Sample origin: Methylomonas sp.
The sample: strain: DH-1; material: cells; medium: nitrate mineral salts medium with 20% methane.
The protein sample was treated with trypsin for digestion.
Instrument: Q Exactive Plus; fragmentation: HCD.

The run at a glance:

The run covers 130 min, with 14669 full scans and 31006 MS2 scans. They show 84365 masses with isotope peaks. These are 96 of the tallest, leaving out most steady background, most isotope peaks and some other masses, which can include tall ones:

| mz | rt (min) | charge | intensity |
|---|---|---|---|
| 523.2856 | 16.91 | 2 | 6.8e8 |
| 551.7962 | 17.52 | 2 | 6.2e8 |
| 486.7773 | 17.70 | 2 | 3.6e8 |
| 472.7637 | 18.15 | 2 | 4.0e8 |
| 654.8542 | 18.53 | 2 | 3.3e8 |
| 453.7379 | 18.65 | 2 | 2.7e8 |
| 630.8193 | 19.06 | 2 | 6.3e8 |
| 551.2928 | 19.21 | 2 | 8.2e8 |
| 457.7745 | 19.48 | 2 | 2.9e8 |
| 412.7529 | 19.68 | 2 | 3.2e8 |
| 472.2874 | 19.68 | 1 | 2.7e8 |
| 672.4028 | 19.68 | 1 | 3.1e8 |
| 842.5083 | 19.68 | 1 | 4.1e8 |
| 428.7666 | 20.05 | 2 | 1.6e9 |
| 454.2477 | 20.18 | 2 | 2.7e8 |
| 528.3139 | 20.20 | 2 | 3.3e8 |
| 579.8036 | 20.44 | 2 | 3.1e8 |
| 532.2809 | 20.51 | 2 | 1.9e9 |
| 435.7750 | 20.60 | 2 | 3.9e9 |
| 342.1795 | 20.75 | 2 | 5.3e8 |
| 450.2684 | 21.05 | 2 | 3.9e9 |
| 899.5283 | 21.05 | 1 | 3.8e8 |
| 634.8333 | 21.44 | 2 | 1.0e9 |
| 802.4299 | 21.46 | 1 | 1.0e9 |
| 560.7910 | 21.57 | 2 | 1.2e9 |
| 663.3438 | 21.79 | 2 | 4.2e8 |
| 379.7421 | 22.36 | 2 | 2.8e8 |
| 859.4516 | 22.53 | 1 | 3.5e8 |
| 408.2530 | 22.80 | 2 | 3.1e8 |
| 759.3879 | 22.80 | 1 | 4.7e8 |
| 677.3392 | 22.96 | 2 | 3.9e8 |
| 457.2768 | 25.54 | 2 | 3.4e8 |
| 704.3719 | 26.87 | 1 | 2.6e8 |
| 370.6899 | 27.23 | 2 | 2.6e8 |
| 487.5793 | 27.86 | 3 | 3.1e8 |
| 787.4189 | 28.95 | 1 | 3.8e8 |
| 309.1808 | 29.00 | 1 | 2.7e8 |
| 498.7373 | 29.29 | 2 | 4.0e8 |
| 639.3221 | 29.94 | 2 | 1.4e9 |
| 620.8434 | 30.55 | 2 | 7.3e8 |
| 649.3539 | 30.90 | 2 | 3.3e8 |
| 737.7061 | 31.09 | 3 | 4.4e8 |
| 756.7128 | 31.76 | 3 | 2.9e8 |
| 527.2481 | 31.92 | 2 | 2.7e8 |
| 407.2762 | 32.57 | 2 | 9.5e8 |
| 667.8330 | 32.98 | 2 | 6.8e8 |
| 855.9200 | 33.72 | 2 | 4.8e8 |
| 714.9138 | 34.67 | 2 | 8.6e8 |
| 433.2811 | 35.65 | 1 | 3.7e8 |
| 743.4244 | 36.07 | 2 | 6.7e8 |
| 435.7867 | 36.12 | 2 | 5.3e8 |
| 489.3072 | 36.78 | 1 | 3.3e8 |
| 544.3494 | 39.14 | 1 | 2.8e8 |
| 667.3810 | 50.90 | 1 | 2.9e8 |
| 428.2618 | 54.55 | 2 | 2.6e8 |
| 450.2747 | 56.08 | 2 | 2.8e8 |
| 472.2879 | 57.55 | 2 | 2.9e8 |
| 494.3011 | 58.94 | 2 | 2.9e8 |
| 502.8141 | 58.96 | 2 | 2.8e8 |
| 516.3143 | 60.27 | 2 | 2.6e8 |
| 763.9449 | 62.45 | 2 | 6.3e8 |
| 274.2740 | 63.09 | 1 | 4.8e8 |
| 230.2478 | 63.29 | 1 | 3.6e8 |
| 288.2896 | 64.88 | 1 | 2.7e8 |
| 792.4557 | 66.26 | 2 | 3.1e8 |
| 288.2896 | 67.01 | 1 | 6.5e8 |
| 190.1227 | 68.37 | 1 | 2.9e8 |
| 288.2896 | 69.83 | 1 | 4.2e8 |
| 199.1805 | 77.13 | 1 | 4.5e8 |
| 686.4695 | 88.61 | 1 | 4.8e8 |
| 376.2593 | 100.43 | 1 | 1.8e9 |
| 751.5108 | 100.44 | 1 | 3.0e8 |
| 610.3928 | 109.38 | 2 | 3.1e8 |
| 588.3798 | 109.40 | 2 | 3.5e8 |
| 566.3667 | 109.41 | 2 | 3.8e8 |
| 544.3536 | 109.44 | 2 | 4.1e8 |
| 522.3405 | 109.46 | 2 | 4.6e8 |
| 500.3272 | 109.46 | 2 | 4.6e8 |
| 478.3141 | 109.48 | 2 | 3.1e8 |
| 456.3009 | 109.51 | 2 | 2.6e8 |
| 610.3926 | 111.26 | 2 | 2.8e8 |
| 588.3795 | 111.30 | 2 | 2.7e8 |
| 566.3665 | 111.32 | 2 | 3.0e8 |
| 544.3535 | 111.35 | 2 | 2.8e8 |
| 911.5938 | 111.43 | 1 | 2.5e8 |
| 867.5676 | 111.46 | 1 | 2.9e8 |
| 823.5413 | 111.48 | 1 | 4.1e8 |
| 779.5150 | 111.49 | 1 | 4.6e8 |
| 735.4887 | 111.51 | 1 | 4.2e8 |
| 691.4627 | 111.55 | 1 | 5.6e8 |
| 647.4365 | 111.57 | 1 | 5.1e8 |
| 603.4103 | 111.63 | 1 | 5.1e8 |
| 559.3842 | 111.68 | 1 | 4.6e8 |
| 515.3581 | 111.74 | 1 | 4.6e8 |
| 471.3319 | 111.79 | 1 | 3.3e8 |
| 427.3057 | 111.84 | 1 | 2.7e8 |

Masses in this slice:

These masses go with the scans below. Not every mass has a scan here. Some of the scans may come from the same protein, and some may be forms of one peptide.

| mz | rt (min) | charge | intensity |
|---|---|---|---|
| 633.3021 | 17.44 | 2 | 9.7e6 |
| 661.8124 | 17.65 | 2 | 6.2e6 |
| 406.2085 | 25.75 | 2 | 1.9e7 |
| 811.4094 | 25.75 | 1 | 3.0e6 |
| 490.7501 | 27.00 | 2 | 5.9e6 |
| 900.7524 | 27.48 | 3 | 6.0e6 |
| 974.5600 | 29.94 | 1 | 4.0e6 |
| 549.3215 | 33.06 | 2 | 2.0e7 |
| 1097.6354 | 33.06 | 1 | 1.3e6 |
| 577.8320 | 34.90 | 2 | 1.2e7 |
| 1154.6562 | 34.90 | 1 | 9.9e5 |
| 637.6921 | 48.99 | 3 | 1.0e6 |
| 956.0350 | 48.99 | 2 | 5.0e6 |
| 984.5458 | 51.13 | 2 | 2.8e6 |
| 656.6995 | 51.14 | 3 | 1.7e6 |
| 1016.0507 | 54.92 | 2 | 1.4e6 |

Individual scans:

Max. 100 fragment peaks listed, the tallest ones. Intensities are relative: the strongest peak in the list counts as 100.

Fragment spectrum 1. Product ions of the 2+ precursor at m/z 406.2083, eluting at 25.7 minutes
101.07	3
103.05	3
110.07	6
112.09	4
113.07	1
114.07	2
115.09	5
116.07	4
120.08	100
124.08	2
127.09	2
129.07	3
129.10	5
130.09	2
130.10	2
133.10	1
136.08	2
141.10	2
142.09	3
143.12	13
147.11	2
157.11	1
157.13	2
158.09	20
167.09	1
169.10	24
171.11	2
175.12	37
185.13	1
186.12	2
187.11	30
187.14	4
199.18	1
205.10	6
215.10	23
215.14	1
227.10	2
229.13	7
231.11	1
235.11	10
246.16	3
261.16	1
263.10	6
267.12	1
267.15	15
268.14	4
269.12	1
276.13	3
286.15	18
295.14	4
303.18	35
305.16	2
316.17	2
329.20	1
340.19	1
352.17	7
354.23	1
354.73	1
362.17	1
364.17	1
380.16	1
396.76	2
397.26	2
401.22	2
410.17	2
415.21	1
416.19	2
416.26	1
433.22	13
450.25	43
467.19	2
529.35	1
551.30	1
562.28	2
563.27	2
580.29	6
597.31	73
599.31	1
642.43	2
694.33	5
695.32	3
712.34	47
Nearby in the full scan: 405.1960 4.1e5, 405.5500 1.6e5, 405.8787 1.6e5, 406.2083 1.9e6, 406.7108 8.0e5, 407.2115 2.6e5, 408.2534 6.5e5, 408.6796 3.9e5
Peak annotations:
- internal GA-CO, 101.07
- immonium R-NH3, 112.09
- immonium F, 120.08
- internal GA, 129.07
- y1-H2O, 157.11
- y1-NH3, 158.09
- y1, 175.12
- a2, 187.11
- internal FG, 205.10
- b2, 215.10
- y2-NH3, 229.13
- internal DF-CO, 235.11
- y2, 246.16
- internal DF, 263.10
- internal FF-CO, 267.15
- internal FGA, 276.13
- y3-NH3, 286.15
- internal FF, 295.14
- y3, 303.18
- internal FFG, 352.17
- b3, 362.17
- internal DFF, 410.17
- y4-NH3, 433.22
- y4, 450.25
- internal DFFG, 467.19
- y5-NH3, 580.29
- y5, 597.31
- y6-H2O, 694.33
- y6-NH3, 695.32
- y6, 712.34
Top hit: VDFFGAR (prob. 0.99)
Source protein: Nitrite reductase large subunit (A1356_00385, A0AA91I5J4, Methylomonas koyamae)

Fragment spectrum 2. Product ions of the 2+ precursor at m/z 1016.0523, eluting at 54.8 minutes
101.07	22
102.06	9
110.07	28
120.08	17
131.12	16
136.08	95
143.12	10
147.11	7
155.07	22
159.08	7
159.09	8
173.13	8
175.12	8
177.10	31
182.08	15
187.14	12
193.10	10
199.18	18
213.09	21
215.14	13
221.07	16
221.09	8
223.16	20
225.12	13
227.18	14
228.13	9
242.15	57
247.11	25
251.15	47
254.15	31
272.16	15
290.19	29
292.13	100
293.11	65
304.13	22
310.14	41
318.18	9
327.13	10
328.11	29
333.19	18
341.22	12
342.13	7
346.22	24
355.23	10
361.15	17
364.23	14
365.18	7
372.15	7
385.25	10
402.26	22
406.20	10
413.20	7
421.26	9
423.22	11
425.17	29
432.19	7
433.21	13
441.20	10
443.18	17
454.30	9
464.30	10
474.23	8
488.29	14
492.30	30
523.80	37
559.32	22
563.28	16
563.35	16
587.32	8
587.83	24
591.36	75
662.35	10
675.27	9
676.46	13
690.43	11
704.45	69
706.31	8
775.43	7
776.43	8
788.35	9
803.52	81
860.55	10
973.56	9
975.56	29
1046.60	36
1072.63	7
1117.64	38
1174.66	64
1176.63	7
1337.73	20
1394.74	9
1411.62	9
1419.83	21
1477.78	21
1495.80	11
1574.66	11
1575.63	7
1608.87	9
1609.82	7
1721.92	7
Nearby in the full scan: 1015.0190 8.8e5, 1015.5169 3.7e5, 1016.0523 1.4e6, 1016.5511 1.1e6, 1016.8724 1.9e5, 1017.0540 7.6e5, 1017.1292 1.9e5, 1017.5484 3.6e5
Peak annotations:
- immonium Q, 101.07
- immonium H, 110.07
- immonium Y, 136.08
- internal GT, 159.08
- y1, 182.08
- internal TL-CO, 187.14
- internal GY-CO, 193.10
- internal LL-CO, 199.18
- internal TL, 215.14
- internal GY, 221.09
- a2, 223.16
- internal LL, 227.18
- internal GAV, 228.13
- internal LQ, 242.15
- b2, 251.15
- internal GTL-H2O, 254.15
- internal GTL, 272.16
- y2-H2O, 292.13
- y2-NH3, 293.11
- y2, 310.14
- internal LGAV, 341.22
- b3-H2O, 346.22
- internal LLQ, 355.23
- b3, 364.23
- internal GTLL, 385.25
- y3-NH3, 406.20
- b4, 421.26
- y3, 423.22
- b10²⁺, 488.29
- b5, 492.30
- b11²⁺, 523.80
- b12²⁺, 559.32
- b13²⁺, 587.83
- b6, 591.36
- a7, 676.46
- b7, 704.45
- b8, 803.52
- b10, 975.56
- b11, 1046.60
- b12, 1117.64
- b13, 1174.66
- b14, 1337.73
- b15, 1394.74
- b16-H2O, 1477.78
- b16, 1495.80
- b17, 1608.87
Top hit: HLLGAVLVGDAAGYGTLLQY (prob. 0.99)
Source protein: Nitrite reductase large subunit (A1356_00385, A0AA91I5J4, Methylomonas koyamae)

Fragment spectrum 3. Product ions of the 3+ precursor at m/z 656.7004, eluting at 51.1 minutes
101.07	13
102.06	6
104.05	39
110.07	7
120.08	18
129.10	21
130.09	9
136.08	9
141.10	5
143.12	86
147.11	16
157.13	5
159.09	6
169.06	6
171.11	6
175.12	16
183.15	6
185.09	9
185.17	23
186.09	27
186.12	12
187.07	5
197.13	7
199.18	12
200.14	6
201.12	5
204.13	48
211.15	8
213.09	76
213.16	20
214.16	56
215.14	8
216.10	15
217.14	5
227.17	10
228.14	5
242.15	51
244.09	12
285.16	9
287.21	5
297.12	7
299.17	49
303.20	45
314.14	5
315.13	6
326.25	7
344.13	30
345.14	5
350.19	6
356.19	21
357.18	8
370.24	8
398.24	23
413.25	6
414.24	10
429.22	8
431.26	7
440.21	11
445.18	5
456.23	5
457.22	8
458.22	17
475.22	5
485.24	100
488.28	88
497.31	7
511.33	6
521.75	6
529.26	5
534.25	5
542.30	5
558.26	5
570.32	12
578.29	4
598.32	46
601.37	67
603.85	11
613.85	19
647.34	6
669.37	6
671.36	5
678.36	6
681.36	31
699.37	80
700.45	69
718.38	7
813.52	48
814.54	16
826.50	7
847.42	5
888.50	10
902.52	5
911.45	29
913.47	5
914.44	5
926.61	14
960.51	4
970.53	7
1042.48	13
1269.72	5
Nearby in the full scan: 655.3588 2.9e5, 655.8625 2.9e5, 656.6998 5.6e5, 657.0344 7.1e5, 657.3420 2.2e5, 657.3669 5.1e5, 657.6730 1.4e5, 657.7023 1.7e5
Peak annotations:
- immonium Q, 101.07
- immonium E, 102.06
- immonium M, 104.05
- y1-H2O, 129.10
- y1-NH3, 130.09
- a1, 143.12
- y1, 147.11
- internal GE-H2O, 169.06
- b1, 171.11
- internal PD-CO, 185.09
- internal IV-CO, 185.17
- internal GQ, 186.09
- y2-H2O, 186.12
- internal GE, 187.07
- internal IT-H2O, 197.13
- internal LI-CO, 199.18
- internal QV-CO, 200.14
- y2, 204.13
- internal PD, 213.09
- internal IV, 213.16
- a2, 214.16
- internal IT, 215.14
- internal LI, 227.17
- internal QV, 228.14
- b2, 242.15
- internal GGE, 244.09
- internal GQV, 285.16
- b3, 299.17
- y3, 303.20
- internal TPD, 314.14
- internal AGGE, 315.13
- internal LIV, 326.25
- internal PDM, 344.13
- b4, 356.19
- internal VLGQ, 398.24
- y4-H2O, 413.25
- y4-NH3, 414.24
- y4, 431.26
- internal TPDM, 445.18
- b5, 485.24
- y5, 488.28
- b6, 598.32
- y6, 601.37
- internal PDMLIV, 669.37
- b7-H2O, 681.36
- b7, 699.37
- y8, 813.52
- b9, 911.45
- y9, 926.61
- b10, 1042.48
- y12, 1269.72
Top hit: (cam)-IAGGEITPDMLIVLGQVGK (prob. 0.90)
Source protein: Nitrite reductase large subunit (A1356_00385, A0AA91I5J4, Methylomonas koyamae)

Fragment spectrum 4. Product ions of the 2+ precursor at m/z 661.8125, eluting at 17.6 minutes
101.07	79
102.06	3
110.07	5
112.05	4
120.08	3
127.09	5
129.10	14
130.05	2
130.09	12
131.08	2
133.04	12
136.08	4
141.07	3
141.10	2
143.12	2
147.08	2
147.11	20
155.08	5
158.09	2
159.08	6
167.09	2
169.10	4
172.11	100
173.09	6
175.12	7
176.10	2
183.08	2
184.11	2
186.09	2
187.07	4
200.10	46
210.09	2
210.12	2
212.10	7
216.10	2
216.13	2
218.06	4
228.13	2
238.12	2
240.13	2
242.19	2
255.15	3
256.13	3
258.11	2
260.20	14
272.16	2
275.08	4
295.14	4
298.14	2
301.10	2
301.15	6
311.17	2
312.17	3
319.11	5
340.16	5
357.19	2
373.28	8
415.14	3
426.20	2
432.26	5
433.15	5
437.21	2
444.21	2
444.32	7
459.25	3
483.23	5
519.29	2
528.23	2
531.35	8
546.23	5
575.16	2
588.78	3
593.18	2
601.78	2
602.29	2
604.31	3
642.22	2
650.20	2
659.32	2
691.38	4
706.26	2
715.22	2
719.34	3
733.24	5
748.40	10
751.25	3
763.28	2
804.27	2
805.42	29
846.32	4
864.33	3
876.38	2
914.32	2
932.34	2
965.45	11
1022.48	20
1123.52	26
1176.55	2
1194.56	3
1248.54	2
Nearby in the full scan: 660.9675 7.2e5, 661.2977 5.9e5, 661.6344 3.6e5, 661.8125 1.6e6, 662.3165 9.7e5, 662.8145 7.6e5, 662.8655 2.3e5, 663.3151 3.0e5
Peak annotations:
- a1, 101.07
- y1-H2O, 129.10
- y1-NH3, 130.09
- internal TG-CO, 131.08
- immonium C(cam), 133.04
- internal TG-H2O, 141.07
- y1, 147.11
- internal AT-H2O, 155.08
- internal TG, 159.08
- a2, 172.11
- internal AT, 173.09
- b2, 200.10
- internal GC(cam), 218.06
- y2-H2O, 242.19
- y2, 260.20
- internal SAL, 272.16
- internal GC(cam)G, 275.08
- internal TGC(cam)-H2O, 301.10
- b3, 301.15
- internal TGC(cam), 319.11
- b4-H2O, 340.16
- y3, 373.28
- y4, 444.32
- y9²⁺, 483.23
- y5, 531.35
- y12-H2O²⁺, 588.78
- y6, 691.38
- y7, 748.40
- y8, 805.42
- b10-H2O, 932.34
- y9, 965.45
- y10, 1022.48
- y11, 1123.52
- y12-H2O, 1176.55
- y12, 1194.56
Top hit: (cam)-AATGC(cam)GGC(cam)SALLK (prob. 0.85); alternatively something unlisted (prob. 0.15)
Source protein: Nitrite reductase large subunit (A1356_00385, A0AA91I5J4, Methylomonas koyamae)

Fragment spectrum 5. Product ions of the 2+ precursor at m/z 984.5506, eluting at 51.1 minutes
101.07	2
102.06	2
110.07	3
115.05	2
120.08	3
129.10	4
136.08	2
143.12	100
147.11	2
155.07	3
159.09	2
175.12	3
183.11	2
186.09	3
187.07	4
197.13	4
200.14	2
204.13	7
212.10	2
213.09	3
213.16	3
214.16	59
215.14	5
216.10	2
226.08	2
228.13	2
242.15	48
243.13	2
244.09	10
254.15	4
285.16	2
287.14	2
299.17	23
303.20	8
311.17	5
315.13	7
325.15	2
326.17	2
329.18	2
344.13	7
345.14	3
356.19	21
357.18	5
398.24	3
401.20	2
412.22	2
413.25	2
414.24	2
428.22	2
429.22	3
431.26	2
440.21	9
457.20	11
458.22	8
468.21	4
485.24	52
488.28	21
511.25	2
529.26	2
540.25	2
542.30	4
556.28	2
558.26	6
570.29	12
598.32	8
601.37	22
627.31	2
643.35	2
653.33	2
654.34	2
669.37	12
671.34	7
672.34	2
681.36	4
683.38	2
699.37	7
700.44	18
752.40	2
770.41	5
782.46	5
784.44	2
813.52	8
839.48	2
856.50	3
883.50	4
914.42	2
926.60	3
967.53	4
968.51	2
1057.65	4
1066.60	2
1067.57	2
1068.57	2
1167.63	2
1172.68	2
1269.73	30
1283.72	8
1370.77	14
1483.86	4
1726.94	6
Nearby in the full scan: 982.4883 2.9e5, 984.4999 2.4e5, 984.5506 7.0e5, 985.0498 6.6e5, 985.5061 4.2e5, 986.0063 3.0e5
Peak annotations:
- immonium Q, 101.07
- immonium E, 102.06
- internal GG, 115.05
- y1-H2O, 129.10
- a1, 143.12
- y1, 147.11
- internal GQ, 186.09
- internal GE, 187.07
- internal IT-H2O, 197.13
- internal QV-CO, 200.14
- y2, 204.13
- internal PD, 213.09
- internal IV, 213.16
- a2, 214.16
- internal IT, 215.14
- internal GGE-H2O, 226.08
- internal QV, 228.13
- b2, 242.15
- internal GGE, 244.09
- internal GQV, 285.16
- b3, 299.17
- y3, 303.20
- internal AGGE, 315.13
- internal PDM, 344.13
- b4, 356.19
- internal GGEI, 357.18
- internal VLGQ, 398.24
- internal GEIT, 401.20
- y4-H2O, 413.25
- y4-NH3, 414.24
- y4, 431.26
- b5, 485.24
- y5, 488.28
- internal PDMLI, 570.29
- b6, 598.32
- y6, 601.37
- internal PDMLIV, 669.37
- b7-H2O, 681.36
- b7, 699.37
- y7, 700.44
- y8, 813.52
- y9, 926.60
- y10, 1057.65
- y11, 1172.68
- y12, 1269.73
- y13, 1370.77
- y14, 1483.86
- y17, 1726.94
Top hit: (cam)-IAGGEITPDMLIVLGQVGK (prob. 0.40); alternatively something unlisted (prob. 0.60)
Source protein: Nitrite reductase large subunit (A1356_00385, A0AA91I5J4, Methylomonas koyamae), if the peptide is right

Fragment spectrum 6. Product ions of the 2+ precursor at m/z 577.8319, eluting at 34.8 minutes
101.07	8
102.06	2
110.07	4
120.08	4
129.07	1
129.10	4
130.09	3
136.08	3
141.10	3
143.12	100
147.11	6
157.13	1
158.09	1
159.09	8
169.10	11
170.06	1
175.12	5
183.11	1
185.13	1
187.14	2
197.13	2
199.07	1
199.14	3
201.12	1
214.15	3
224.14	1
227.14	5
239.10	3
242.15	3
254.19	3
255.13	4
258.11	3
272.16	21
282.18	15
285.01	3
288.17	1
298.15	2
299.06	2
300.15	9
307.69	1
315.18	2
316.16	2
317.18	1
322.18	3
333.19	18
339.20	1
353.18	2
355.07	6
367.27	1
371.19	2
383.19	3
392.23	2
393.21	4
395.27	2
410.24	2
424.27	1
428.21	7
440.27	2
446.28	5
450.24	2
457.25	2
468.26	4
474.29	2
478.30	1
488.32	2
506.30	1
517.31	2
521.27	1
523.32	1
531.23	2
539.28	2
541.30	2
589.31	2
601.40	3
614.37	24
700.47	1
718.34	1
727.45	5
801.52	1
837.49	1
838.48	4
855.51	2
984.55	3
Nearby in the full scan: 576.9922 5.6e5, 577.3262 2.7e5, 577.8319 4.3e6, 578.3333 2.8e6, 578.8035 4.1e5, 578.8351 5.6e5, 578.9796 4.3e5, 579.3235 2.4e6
Peak annotations:
- immonium Q, 101.07
- immonium E, 102.06
- y1-H2O, 129.10
- y1-NH3, 130.09
- internal PA-CO, 141.10
- a1, 143.12
- y1, 147.11
- internal AI-CO, 157.13
- immonium W, 159.09
- internal PA, 169.10
- internal AI, 185.13
- internal QL-CO, 214.15
- internal QL, 242.15
- internal EQ, 258.11
- a2, 272.16
- internal LPA, 282.18
- b2, 300.15
- y5²⁺, 307.69
- y2-H2O, 315.18
- y2-NH3, 316.16
- y2, 333.19
- internal QLP, 339.20
- internal EQL-H2O, 353.18
- internal EQL, 371.19
- internal LPAI, 395.27
- internal QLPA, 410.24
- b3, 428.21
- y3, 446.28
- internal PAIW, 468.26
- y4, 517.31
- b4, 541.30
- y5, 614.37
- y6, 727.45
- y7-NH3, 838.48
- y7, 855.51
- y8, 984.55
Top hit: (cam)-LEQLPAIWK (prob. 0.90)
Source protein: Nitrite reductase large subunit (A1356_00385, A0AA91I5J4, Methylomonas koyamae)

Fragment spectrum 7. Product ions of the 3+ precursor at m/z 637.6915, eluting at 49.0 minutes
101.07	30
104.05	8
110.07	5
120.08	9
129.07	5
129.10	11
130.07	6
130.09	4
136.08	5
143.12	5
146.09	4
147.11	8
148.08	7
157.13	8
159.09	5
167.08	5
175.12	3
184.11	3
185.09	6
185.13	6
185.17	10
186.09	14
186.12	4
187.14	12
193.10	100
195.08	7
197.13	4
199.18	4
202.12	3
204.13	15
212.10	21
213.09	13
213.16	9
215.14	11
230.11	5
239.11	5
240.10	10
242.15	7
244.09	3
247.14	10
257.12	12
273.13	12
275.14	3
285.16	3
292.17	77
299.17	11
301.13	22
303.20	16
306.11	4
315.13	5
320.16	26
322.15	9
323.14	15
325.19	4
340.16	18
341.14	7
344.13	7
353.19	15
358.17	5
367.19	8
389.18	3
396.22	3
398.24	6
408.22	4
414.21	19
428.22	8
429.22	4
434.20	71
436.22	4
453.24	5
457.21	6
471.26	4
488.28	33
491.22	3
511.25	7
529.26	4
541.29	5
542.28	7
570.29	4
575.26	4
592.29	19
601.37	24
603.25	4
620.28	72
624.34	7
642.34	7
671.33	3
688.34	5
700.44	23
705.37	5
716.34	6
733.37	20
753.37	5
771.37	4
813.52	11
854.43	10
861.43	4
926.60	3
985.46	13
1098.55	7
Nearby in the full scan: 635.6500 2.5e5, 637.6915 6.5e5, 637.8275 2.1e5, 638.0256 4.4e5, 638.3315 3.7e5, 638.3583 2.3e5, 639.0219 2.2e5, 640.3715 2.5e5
Relative to scan 3, the neutral mass is about 57.03 Da lighter. Shared peaks include that scan's y1, y2, y3, y5, y6, y8 and y9. Shifted by that mass: scan 3's b2 to 185.13, b3 to 242.15, b4 to 299.17, b5 to 428.22, b7 to 642.34.
Peak annotations:
- immonium Q, 101.07
- immonium M, 104.05
- y1-H2O, 129.10
- y1-NH3, 130.09
- y1, 147.11
- a2, 157.13
- b2, 185.13
- internal AGG, 186.09
- y2-H2O, 186.12
- y2, 204.13
- b3, 242.15
- internal GGE, 244.09
- internal GQV, 285.16
- b4, 299.17
- y3, 303.20
- internal AGGE, 315.13
- internal PDM, 344.13
- internal VLGQ, 398.24
- b5, 428.22
- internal PDML, 457.21
- y5-NH3, 471.26
- y5, 488.28
- internal PDMLI, 570.29
- y6, 601.37
- b7-H2O, 624.34
- b7, 642.34
- y7, 700.44
- y8, 813.52
- b9, 854.43
- y9, 926.60
- b10, 985.46
- b11, 1098.55
Top hit: IAGGEITPDMLIVLGQVGK (prob. 0.99)
Source protein: Nitrite reductase large subunit (A1356_00385, A0AA91I5J4, Methylomonas koyamae)

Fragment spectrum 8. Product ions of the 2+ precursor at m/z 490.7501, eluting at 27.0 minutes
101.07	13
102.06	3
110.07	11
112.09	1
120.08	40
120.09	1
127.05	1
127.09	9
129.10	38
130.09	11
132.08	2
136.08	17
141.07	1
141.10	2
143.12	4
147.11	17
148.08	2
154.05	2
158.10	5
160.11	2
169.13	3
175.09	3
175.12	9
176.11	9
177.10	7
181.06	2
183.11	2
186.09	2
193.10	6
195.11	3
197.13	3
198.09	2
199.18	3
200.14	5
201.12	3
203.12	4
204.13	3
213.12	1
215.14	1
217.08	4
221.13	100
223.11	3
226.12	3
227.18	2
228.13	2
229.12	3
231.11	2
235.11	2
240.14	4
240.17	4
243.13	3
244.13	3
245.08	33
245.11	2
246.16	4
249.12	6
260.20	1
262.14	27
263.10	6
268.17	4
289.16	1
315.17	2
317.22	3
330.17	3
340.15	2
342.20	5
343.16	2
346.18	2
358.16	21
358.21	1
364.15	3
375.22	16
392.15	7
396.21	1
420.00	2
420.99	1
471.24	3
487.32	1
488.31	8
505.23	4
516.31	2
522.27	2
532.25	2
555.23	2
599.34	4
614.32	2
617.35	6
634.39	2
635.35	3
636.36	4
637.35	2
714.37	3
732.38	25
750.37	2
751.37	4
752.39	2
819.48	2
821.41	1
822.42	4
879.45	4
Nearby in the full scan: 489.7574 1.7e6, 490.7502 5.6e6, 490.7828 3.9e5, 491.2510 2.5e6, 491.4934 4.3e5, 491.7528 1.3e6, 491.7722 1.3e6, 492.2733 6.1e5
Peak annotations:
- immonium E, 102.06
- immonium F, 120.08
- y1-H2O, 129.10
- y1-NH3, 130.09
- y1, 147.11
- internal LL-CO, 199.18
- internal LD-CO, 201.12
- internal EL-CO, 215.14
- internal DE-CO, 217.08
- a2, 221.13
- internal LL, 227.18
- internal LD, 229.12
- b2-H2O, 231.11
- internal FD-CO, 235.11
- internal EL, 243.13
- y2-H2O, 244.13
- internal DE, 245.08
- y2-NH3, 245.11
- b2, 249.12
- y2, 262.14
- internal FD, 263.10
- internal LLD, 342.20
- internal DEL, 358.16
- b3, 364.15
- y3, 375.22
- internal FDE, 392.15
- internal DELL, 471.24
- y4, 488.31
- internal FDEL, 505.23
- y5-H2O, 599.34
- y5, 617.35
- y6-H2O, 714.37
- y6, 732.38
- y7, 879.45
Top hit: TFDELLDK (prob. 0.99)
Source protein: Nitrite reductase large subunit (A1356_00385, A0AA91I5J4, Methylomonas koyamae)

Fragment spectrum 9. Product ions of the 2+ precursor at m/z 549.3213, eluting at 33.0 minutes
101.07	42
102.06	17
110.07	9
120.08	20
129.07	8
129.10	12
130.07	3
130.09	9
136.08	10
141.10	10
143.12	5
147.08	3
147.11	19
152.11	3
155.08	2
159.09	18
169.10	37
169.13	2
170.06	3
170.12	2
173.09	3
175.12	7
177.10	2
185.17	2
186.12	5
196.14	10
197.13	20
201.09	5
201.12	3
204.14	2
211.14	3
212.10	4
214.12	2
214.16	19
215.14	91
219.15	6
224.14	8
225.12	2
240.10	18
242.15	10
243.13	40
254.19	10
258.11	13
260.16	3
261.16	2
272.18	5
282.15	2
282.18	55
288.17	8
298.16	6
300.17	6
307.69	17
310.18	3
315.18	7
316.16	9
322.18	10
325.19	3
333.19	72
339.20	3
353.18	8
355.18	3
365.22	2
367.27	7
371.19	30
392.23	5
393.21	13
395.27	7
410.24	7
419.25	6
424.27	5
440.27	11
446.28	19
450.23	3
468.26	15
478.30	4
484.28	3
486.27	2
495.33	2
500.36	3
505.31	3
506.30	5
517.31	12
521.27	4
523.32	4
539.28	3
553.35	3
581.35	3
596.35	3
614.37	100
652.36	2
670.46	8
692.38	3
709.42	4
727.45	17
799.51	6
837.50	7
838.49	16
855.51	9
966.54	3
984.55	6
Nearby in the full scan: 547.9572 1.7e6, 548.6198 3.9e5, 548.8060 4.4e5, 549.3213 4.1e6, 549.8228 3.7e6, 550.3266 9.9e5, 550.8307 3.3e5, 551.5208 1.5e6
Against scan 6, this peptide measures about 57.02 Da lighter. The peaks in common include scan 6's y2, y3, y4, y5, y5²⁺, y6, y7 and y8. Moved by the same mass: scan 6's b2 to 243.13, b3 to 371.19, b4 to 484.28.
Peak annotations:
- immonium Q, 101.07
- immonium E, 102.06
- y1-H2O, 129.10
- y1-NH3, 130.09
- internal PA-CO, 141.10
- y1, 147.11
- immonium W, 159.09
- internal PA, 169.10
- internal LP, 211.14
- internal QL-CO, 214.16
- a2, 215.14
- b2-H2O, 225.12
- internal EQ-H2O, 240.10
- internal QL, 242.15
- b2, 243.13
- internal EQ, 258.11
- internal IW-CO, 272.18
- internal LPA, 282.18
- internal IW, 300.17
- y5²⁺, 307.69
- y2-H2O, 315.18
- y2-NH3, 316.16
- y2, 333.19
- internal QLP, 339.20
- b3-H2O, 353.18
- b3, 371.19
- internal LPAI, 395.27
- internal QLPA, 410.24
- y3, 446.28
- internal PAIW, 468.26
- b4, 484.28
- y4, 517.31
- y5, 614.37
- b6, 652.36
- y6, 727.45
- y7-NH3, 838.49
- y7, 855.51
- y8-H2O, 966.54
- y8, 984.55
Top hit: LEQLPAIWK (prob. 0.99)
Source protein: Nitrite reductase large subunit (A1356_00385, A0AA91I5J4, Methylomonas koyamae)

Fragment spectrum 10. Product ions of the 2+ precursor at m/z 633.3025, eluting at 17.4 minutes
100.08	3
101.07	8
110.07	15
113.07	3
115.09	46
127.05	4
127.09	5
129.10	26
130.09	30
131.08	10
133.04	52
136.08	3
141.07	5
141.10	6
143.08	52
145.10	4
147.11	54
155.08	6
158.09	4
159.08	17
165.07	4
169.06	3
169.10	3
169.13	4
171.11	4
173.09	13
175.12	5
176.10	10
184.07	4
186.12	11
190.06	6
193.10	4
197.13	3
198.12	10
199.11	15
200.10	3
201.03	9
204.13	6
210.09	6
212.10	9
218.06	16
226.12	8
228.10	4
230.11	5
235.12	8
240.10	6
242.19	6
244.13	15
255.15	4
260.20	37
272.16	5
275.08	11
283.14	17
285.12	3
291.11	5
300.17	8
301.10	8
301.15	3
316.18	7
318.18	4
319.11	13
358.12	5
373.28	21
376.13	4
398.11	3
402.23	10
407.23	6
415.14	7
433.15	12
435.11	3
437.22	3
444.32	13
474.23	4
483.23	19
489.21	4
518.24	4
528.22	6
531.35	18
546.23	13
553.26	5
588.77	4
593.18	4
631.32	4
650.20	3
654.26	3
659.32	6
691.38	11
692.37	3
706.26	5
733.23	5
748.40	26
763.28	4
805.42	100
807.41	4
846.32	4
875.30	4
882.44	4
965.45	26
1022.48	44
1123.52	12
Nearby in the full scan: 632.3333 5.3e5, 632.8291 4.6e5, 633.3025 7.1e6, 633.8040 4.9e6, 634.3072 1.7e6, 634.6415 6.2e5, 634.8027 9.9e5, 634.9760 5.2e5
Compared with scan 4, this peptide measures about 57.02 Da lighter. The peaks in common include that scan's y5, y6, y7, y8, y9, y9²⁺, y10 and y11. Shifted by that mass: scan 4's b2 to 143.08, b3 to 244.13.
Peak annotations:
- a2, 115.09
- y1-H2O, 129.10
- y1-NH3, 130.09
- internal TG-CO, 131.08
- immonium C(cam), 133.04
- internal TG-H2O, 141.07
- b2, 143.08
- internal AT-CO, 145.10
- y1, 147.11
- internal AT-H2O, 155.08
- internal TG, 159.08
- internal AT, 173.09
- internal GC(cam)-CO, 190.06
- internal ATG-H2O, 212.10
- internal GC(cam), 218.06
- b3-H2O, 226.12
- internal ATG, 230.11
- y2-H2O, 242.19
- b3, 244.13
- y2, 260.20
- internal SAL, 272.16
- internal GC(cam)G, 275.08
- b4-H2O, 283.14
- internal TGC(cam)-H2O, 301.10
- b4, 301.15
- internal TGC(cam), 319.11
- y3, 373.28
- internal TGC(cam)G, 376.13
- internal C(cam)GGC(cam), 435.11
- y4, 444.32
- y9-H2O²⁺, 474.23
- y9²⁺, 483.23
- y5, 531.35
- y11-H2O²⁺, 553.26
- y6, 691.38
- y7, 748.40
- y8, 805.42
- y9, 965.45
- y10, 1022.48
- y11, 1123.52
Top hit: AATGC(cam)GGC(cam)SALLK (prob. 0.99)
Source protein: Nitrite reductase large subunit (A1356_00385, A0AA91I5J4, Methylomonas koyamae)

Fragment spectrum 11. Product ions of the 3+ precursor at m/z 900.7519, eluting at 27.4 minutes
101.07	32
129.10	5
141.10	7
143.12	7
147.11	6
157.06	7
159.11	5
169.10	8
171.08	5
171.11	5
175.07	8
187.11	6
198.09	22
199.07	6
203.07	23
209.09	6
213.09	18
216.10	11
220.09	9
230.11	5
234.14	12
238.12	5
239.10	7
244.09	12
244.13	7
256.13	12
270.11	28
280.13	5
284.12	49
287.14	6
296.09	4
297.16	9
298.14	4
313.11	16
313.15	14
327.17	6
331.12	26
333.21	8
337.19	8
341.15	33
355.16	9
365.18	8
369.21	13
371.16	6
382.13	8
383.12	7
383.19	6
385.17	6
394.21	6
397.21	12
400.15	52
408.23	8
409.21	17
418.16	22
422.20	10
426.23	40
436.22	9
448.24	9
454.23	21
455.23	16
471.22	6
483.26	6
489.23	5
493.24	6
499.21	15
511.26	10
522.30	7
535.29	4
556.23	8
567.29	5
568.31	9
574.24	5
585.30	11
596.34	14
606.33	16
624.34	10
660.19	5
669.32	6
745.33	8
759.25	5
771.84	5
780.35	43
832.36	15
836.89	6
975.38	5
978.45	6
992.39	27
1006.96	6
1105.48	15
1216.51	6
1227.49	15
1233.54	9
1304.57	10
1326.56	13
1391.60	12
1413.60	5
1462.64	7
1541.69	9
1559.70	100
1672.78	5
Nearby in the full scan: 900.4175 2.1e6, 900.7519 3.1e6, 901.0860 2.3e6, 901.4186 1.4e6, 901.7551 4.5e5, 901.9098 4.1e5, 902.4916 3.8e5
Peak annotations:
- immonium Q, 101.07
- y1-H2O, 129.10
- internal PA-CO, 141.10
- internal GL-CO, 143.12
- y1, 147.11
- internal SV-CO, 159.11
- internal PA, 169.10
- internal GL, 171.11
- a2, 175.07
- internal SV, 187.11
- internal QS-H2O, 198.09
- b2, 203.07
- internal PD, 213.09
- internal QS, 216.10
- internal ASA, 230.11
- y2, 234.14
- internal PAS-H2O, 238.12
- internal DQ, 244.09
- internal SVG, 244.13
- internal PAS, 256.13
- internal GPD, 270.11
- internal PDA, 284.12
- internal SAQ, 287.14
- b3-H2O, 313.11
- internal PASA, 327.17
- b3, 331.12
- y3, 333.21
- internal GPDA, 341.15
- internal LPAS, 369.21
- internal LGPD, 383.19
- internal PDAL, 397.21
- b4-H2O, 400.15
- b4, 418.16
- y4, 448.24
- internal PASAQ, 455.23
- b5-H2O, 499.21
- b6-H2O, 556.23
- y5-H2O, 567.29
- internal PASAQI, 568.31
- b6, 574.24
- y5, 585.30
- b7-H2O, 669.32
- y6, 745.33
- y14-NH3²⁺, 771.84
- y14²⁺, 780.35
- y7, 832.36
- y15²⁺, 836.89
- y18²⁺, 978.45
- y8, 992.39
- y19²⁺, 1006.96
- y9, 1105.48
- y10-NH3, 1216.51
- y10, 1233.54
- y11, 1304.57
- y12, 1391.60
- y13, 1462.64
- y14-H2O, 1541.69
- y14, 1559.70
- y15, 1672.78
Top hit: SDQSVGLGPDALPASAQIC(cam)SC(cam)HDVSK with an M+1 precursor (prob. 0.99)
Source protein: Nitrite reductase large subunit (A1356_00385, A0AA91I5J4, Methylomonas koyamae)

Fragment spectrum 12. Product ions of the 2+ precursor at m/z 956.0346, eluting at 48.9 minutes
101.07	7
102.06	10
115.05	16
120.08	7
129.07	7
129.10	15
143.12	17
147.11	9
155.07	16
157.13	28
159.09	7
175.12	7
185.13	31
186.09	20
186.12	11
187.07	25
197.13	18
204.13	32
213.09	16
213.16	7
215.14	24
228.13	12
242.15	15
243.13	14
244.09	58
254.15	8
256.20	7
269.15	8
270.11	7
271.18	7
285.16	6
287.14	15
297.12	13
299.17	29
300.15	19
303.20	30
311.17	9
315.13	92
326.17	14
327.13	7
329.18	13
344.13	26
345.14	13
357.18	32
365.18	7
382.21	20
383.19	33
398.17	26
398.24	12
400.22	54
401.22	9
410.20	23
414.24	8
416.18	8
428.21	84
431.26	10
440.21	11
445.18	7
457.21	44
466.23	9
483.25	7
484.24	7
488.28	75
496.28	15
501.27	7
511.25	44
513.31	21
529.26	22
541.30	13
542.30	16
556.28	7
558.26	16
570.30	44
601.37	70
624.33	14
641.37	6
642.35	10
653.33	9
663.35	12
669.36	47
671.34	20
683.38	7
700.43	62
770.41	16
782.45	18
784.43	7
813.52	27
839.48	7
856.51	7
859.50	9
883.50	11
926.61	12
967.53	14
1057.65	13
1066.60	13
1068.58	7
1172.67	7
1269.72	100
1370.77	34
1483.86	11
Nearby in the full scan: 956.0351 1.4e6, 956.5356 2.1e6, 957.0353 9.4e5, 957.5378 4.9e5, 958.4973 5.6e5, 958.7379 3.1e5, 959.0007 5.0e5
The same neutral mass as scan 7, at another charge and at about the same time. Recurring here: scan 7's y1, y2, y3, y5, y6, y7, y8 and y9.
Peak annotations:
- immonium Q, 101.07
- immonium E, 102.06
- y1-H2O, 129.10
- y1, 147.11
- a2, 157.13
- b2, 185.13
- internal AGG, 186.09
- y2-H2O, 186.12
- y2, 204.13
- b3, 242.15
- internal GGE, 244.09
- a4, 271.18
- internal GQV, 285.16
- b4, 299.17
- y3, 303.20
- internal AGGE, 315.13
- internal PDM, 344.13
- internal GGEI, 357.18
- internal VLGQ, 398.24
- a5, 400.22
- b5-H2O, 410.20
- y4-NH3, 414.24
- b5, 428.21
- y4, 431.26
- internal TPDM, 445.18
- internal PDML, 457.21
- y5, 488.28
- a6, 513.31
- b6, 541.30
- internal PDMLI, 570.30
- y6, 601.37
- b7-H2O, 624.33
- b7, 642.35
- internal PDMLIV, 669.36
- y7, 700.43
- y8, 813.52
- y9, 926.61
- y10, 1057.65
- y11, 1172.67
- y12, 1269.72
- y13, 1370.77
- y14, 1483.86
Top hit: IAGGEITPDMLIVLGQVGK (prob. 0.99)
Source protein: Nitrite reductase large subunit (A1356_00385, A0AA91I5J4, Methylomonas koyamae)

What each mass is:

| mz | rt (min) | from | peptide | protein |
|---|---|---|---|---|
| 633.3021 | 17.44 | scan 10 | AATGC(cam)GGC(cam)SALLK | Nitrite reductase large subunit (A0AA91I5J4) |
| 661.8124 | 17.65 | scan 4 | (cam)-AATGC(cam)GGC(cam)SALLK | Nitrite reductase large subunit (A0AA91I5J4) |
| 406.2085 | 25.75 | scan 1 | VDFFGAR | Nitrite reductase large subunit (A0AA91I5J4) |
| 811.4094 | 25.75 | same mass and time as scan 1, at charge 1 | VDFFGAR | Nitrite reductase large subunit (A0AA91I5J4) |
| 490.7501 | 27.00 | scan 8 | TFDELLDK | Nitrite reductase large subunit (A0AA91I5J4) |
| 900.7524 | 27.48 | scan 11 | SDQSVGLGPDALPASAQIC(cam)SC(cam)HDVSK with an M+1 precursor | Nitrite reductase large subunit (A0AA91I5J4) |
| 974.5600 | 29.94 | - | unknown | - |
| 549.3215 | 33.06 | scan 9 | LEQLPAIWK | Nitrite reductase large subunit (A0AA91I5J4) |
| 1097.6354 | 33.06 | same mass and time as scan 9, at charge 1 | LEQLPAIWK | Nitrite reductase large subunit (A0AA91I5J4) |
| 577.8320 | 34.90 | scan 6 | (cam)-LEQLPAIWK | Nitrite reductase large subunit (A0AA91I5J4) |
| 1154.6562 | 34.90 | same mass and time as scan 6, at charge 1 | (cam)-LEQLPAIWK | Nitrite reductase large subunit (A0AA91I5J4) |
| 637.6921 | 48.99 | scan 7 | IAGGEITPDMLIVLGQVGK | Nitrite reductase large subunit (A0AA91I5J4) |
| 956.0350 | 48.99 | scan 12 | IAGGEITPDMLIVLGQVGK | Nitrite reductase large subunit (A0AA91I5J4) |
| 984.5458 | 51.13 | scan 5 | (cam)-IAGGEITPDMLIVLGQVGK (only a guess) | Nitrite reductase large subunit (A0AA91I5J4), if the peptide is right |
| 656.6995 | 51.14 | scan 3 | (cam)-IAGGEITPDMLIVLGQVGK | Nitrite reductase large subunit (A0AA91I5J4) |
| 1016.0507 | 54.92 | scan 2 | HLLGAVLVGDAAGYGTLLQY | Nitrite reductase large subunit (A0AA91I5J4) |

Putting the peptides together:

- Scans 1, 2, 3, 4, 6, 7, 8, 9, 10, 11 and 12: 7 peptides of Nitrite reductase large subunit (A1356_00385, A0AA91I5J4, Methylomonas koyamae). These scans cover residues 367-386, 406-431, 454-466, 506-513, 570-588 and 602-617 of its 846 residues. Scan 5 may belong here too.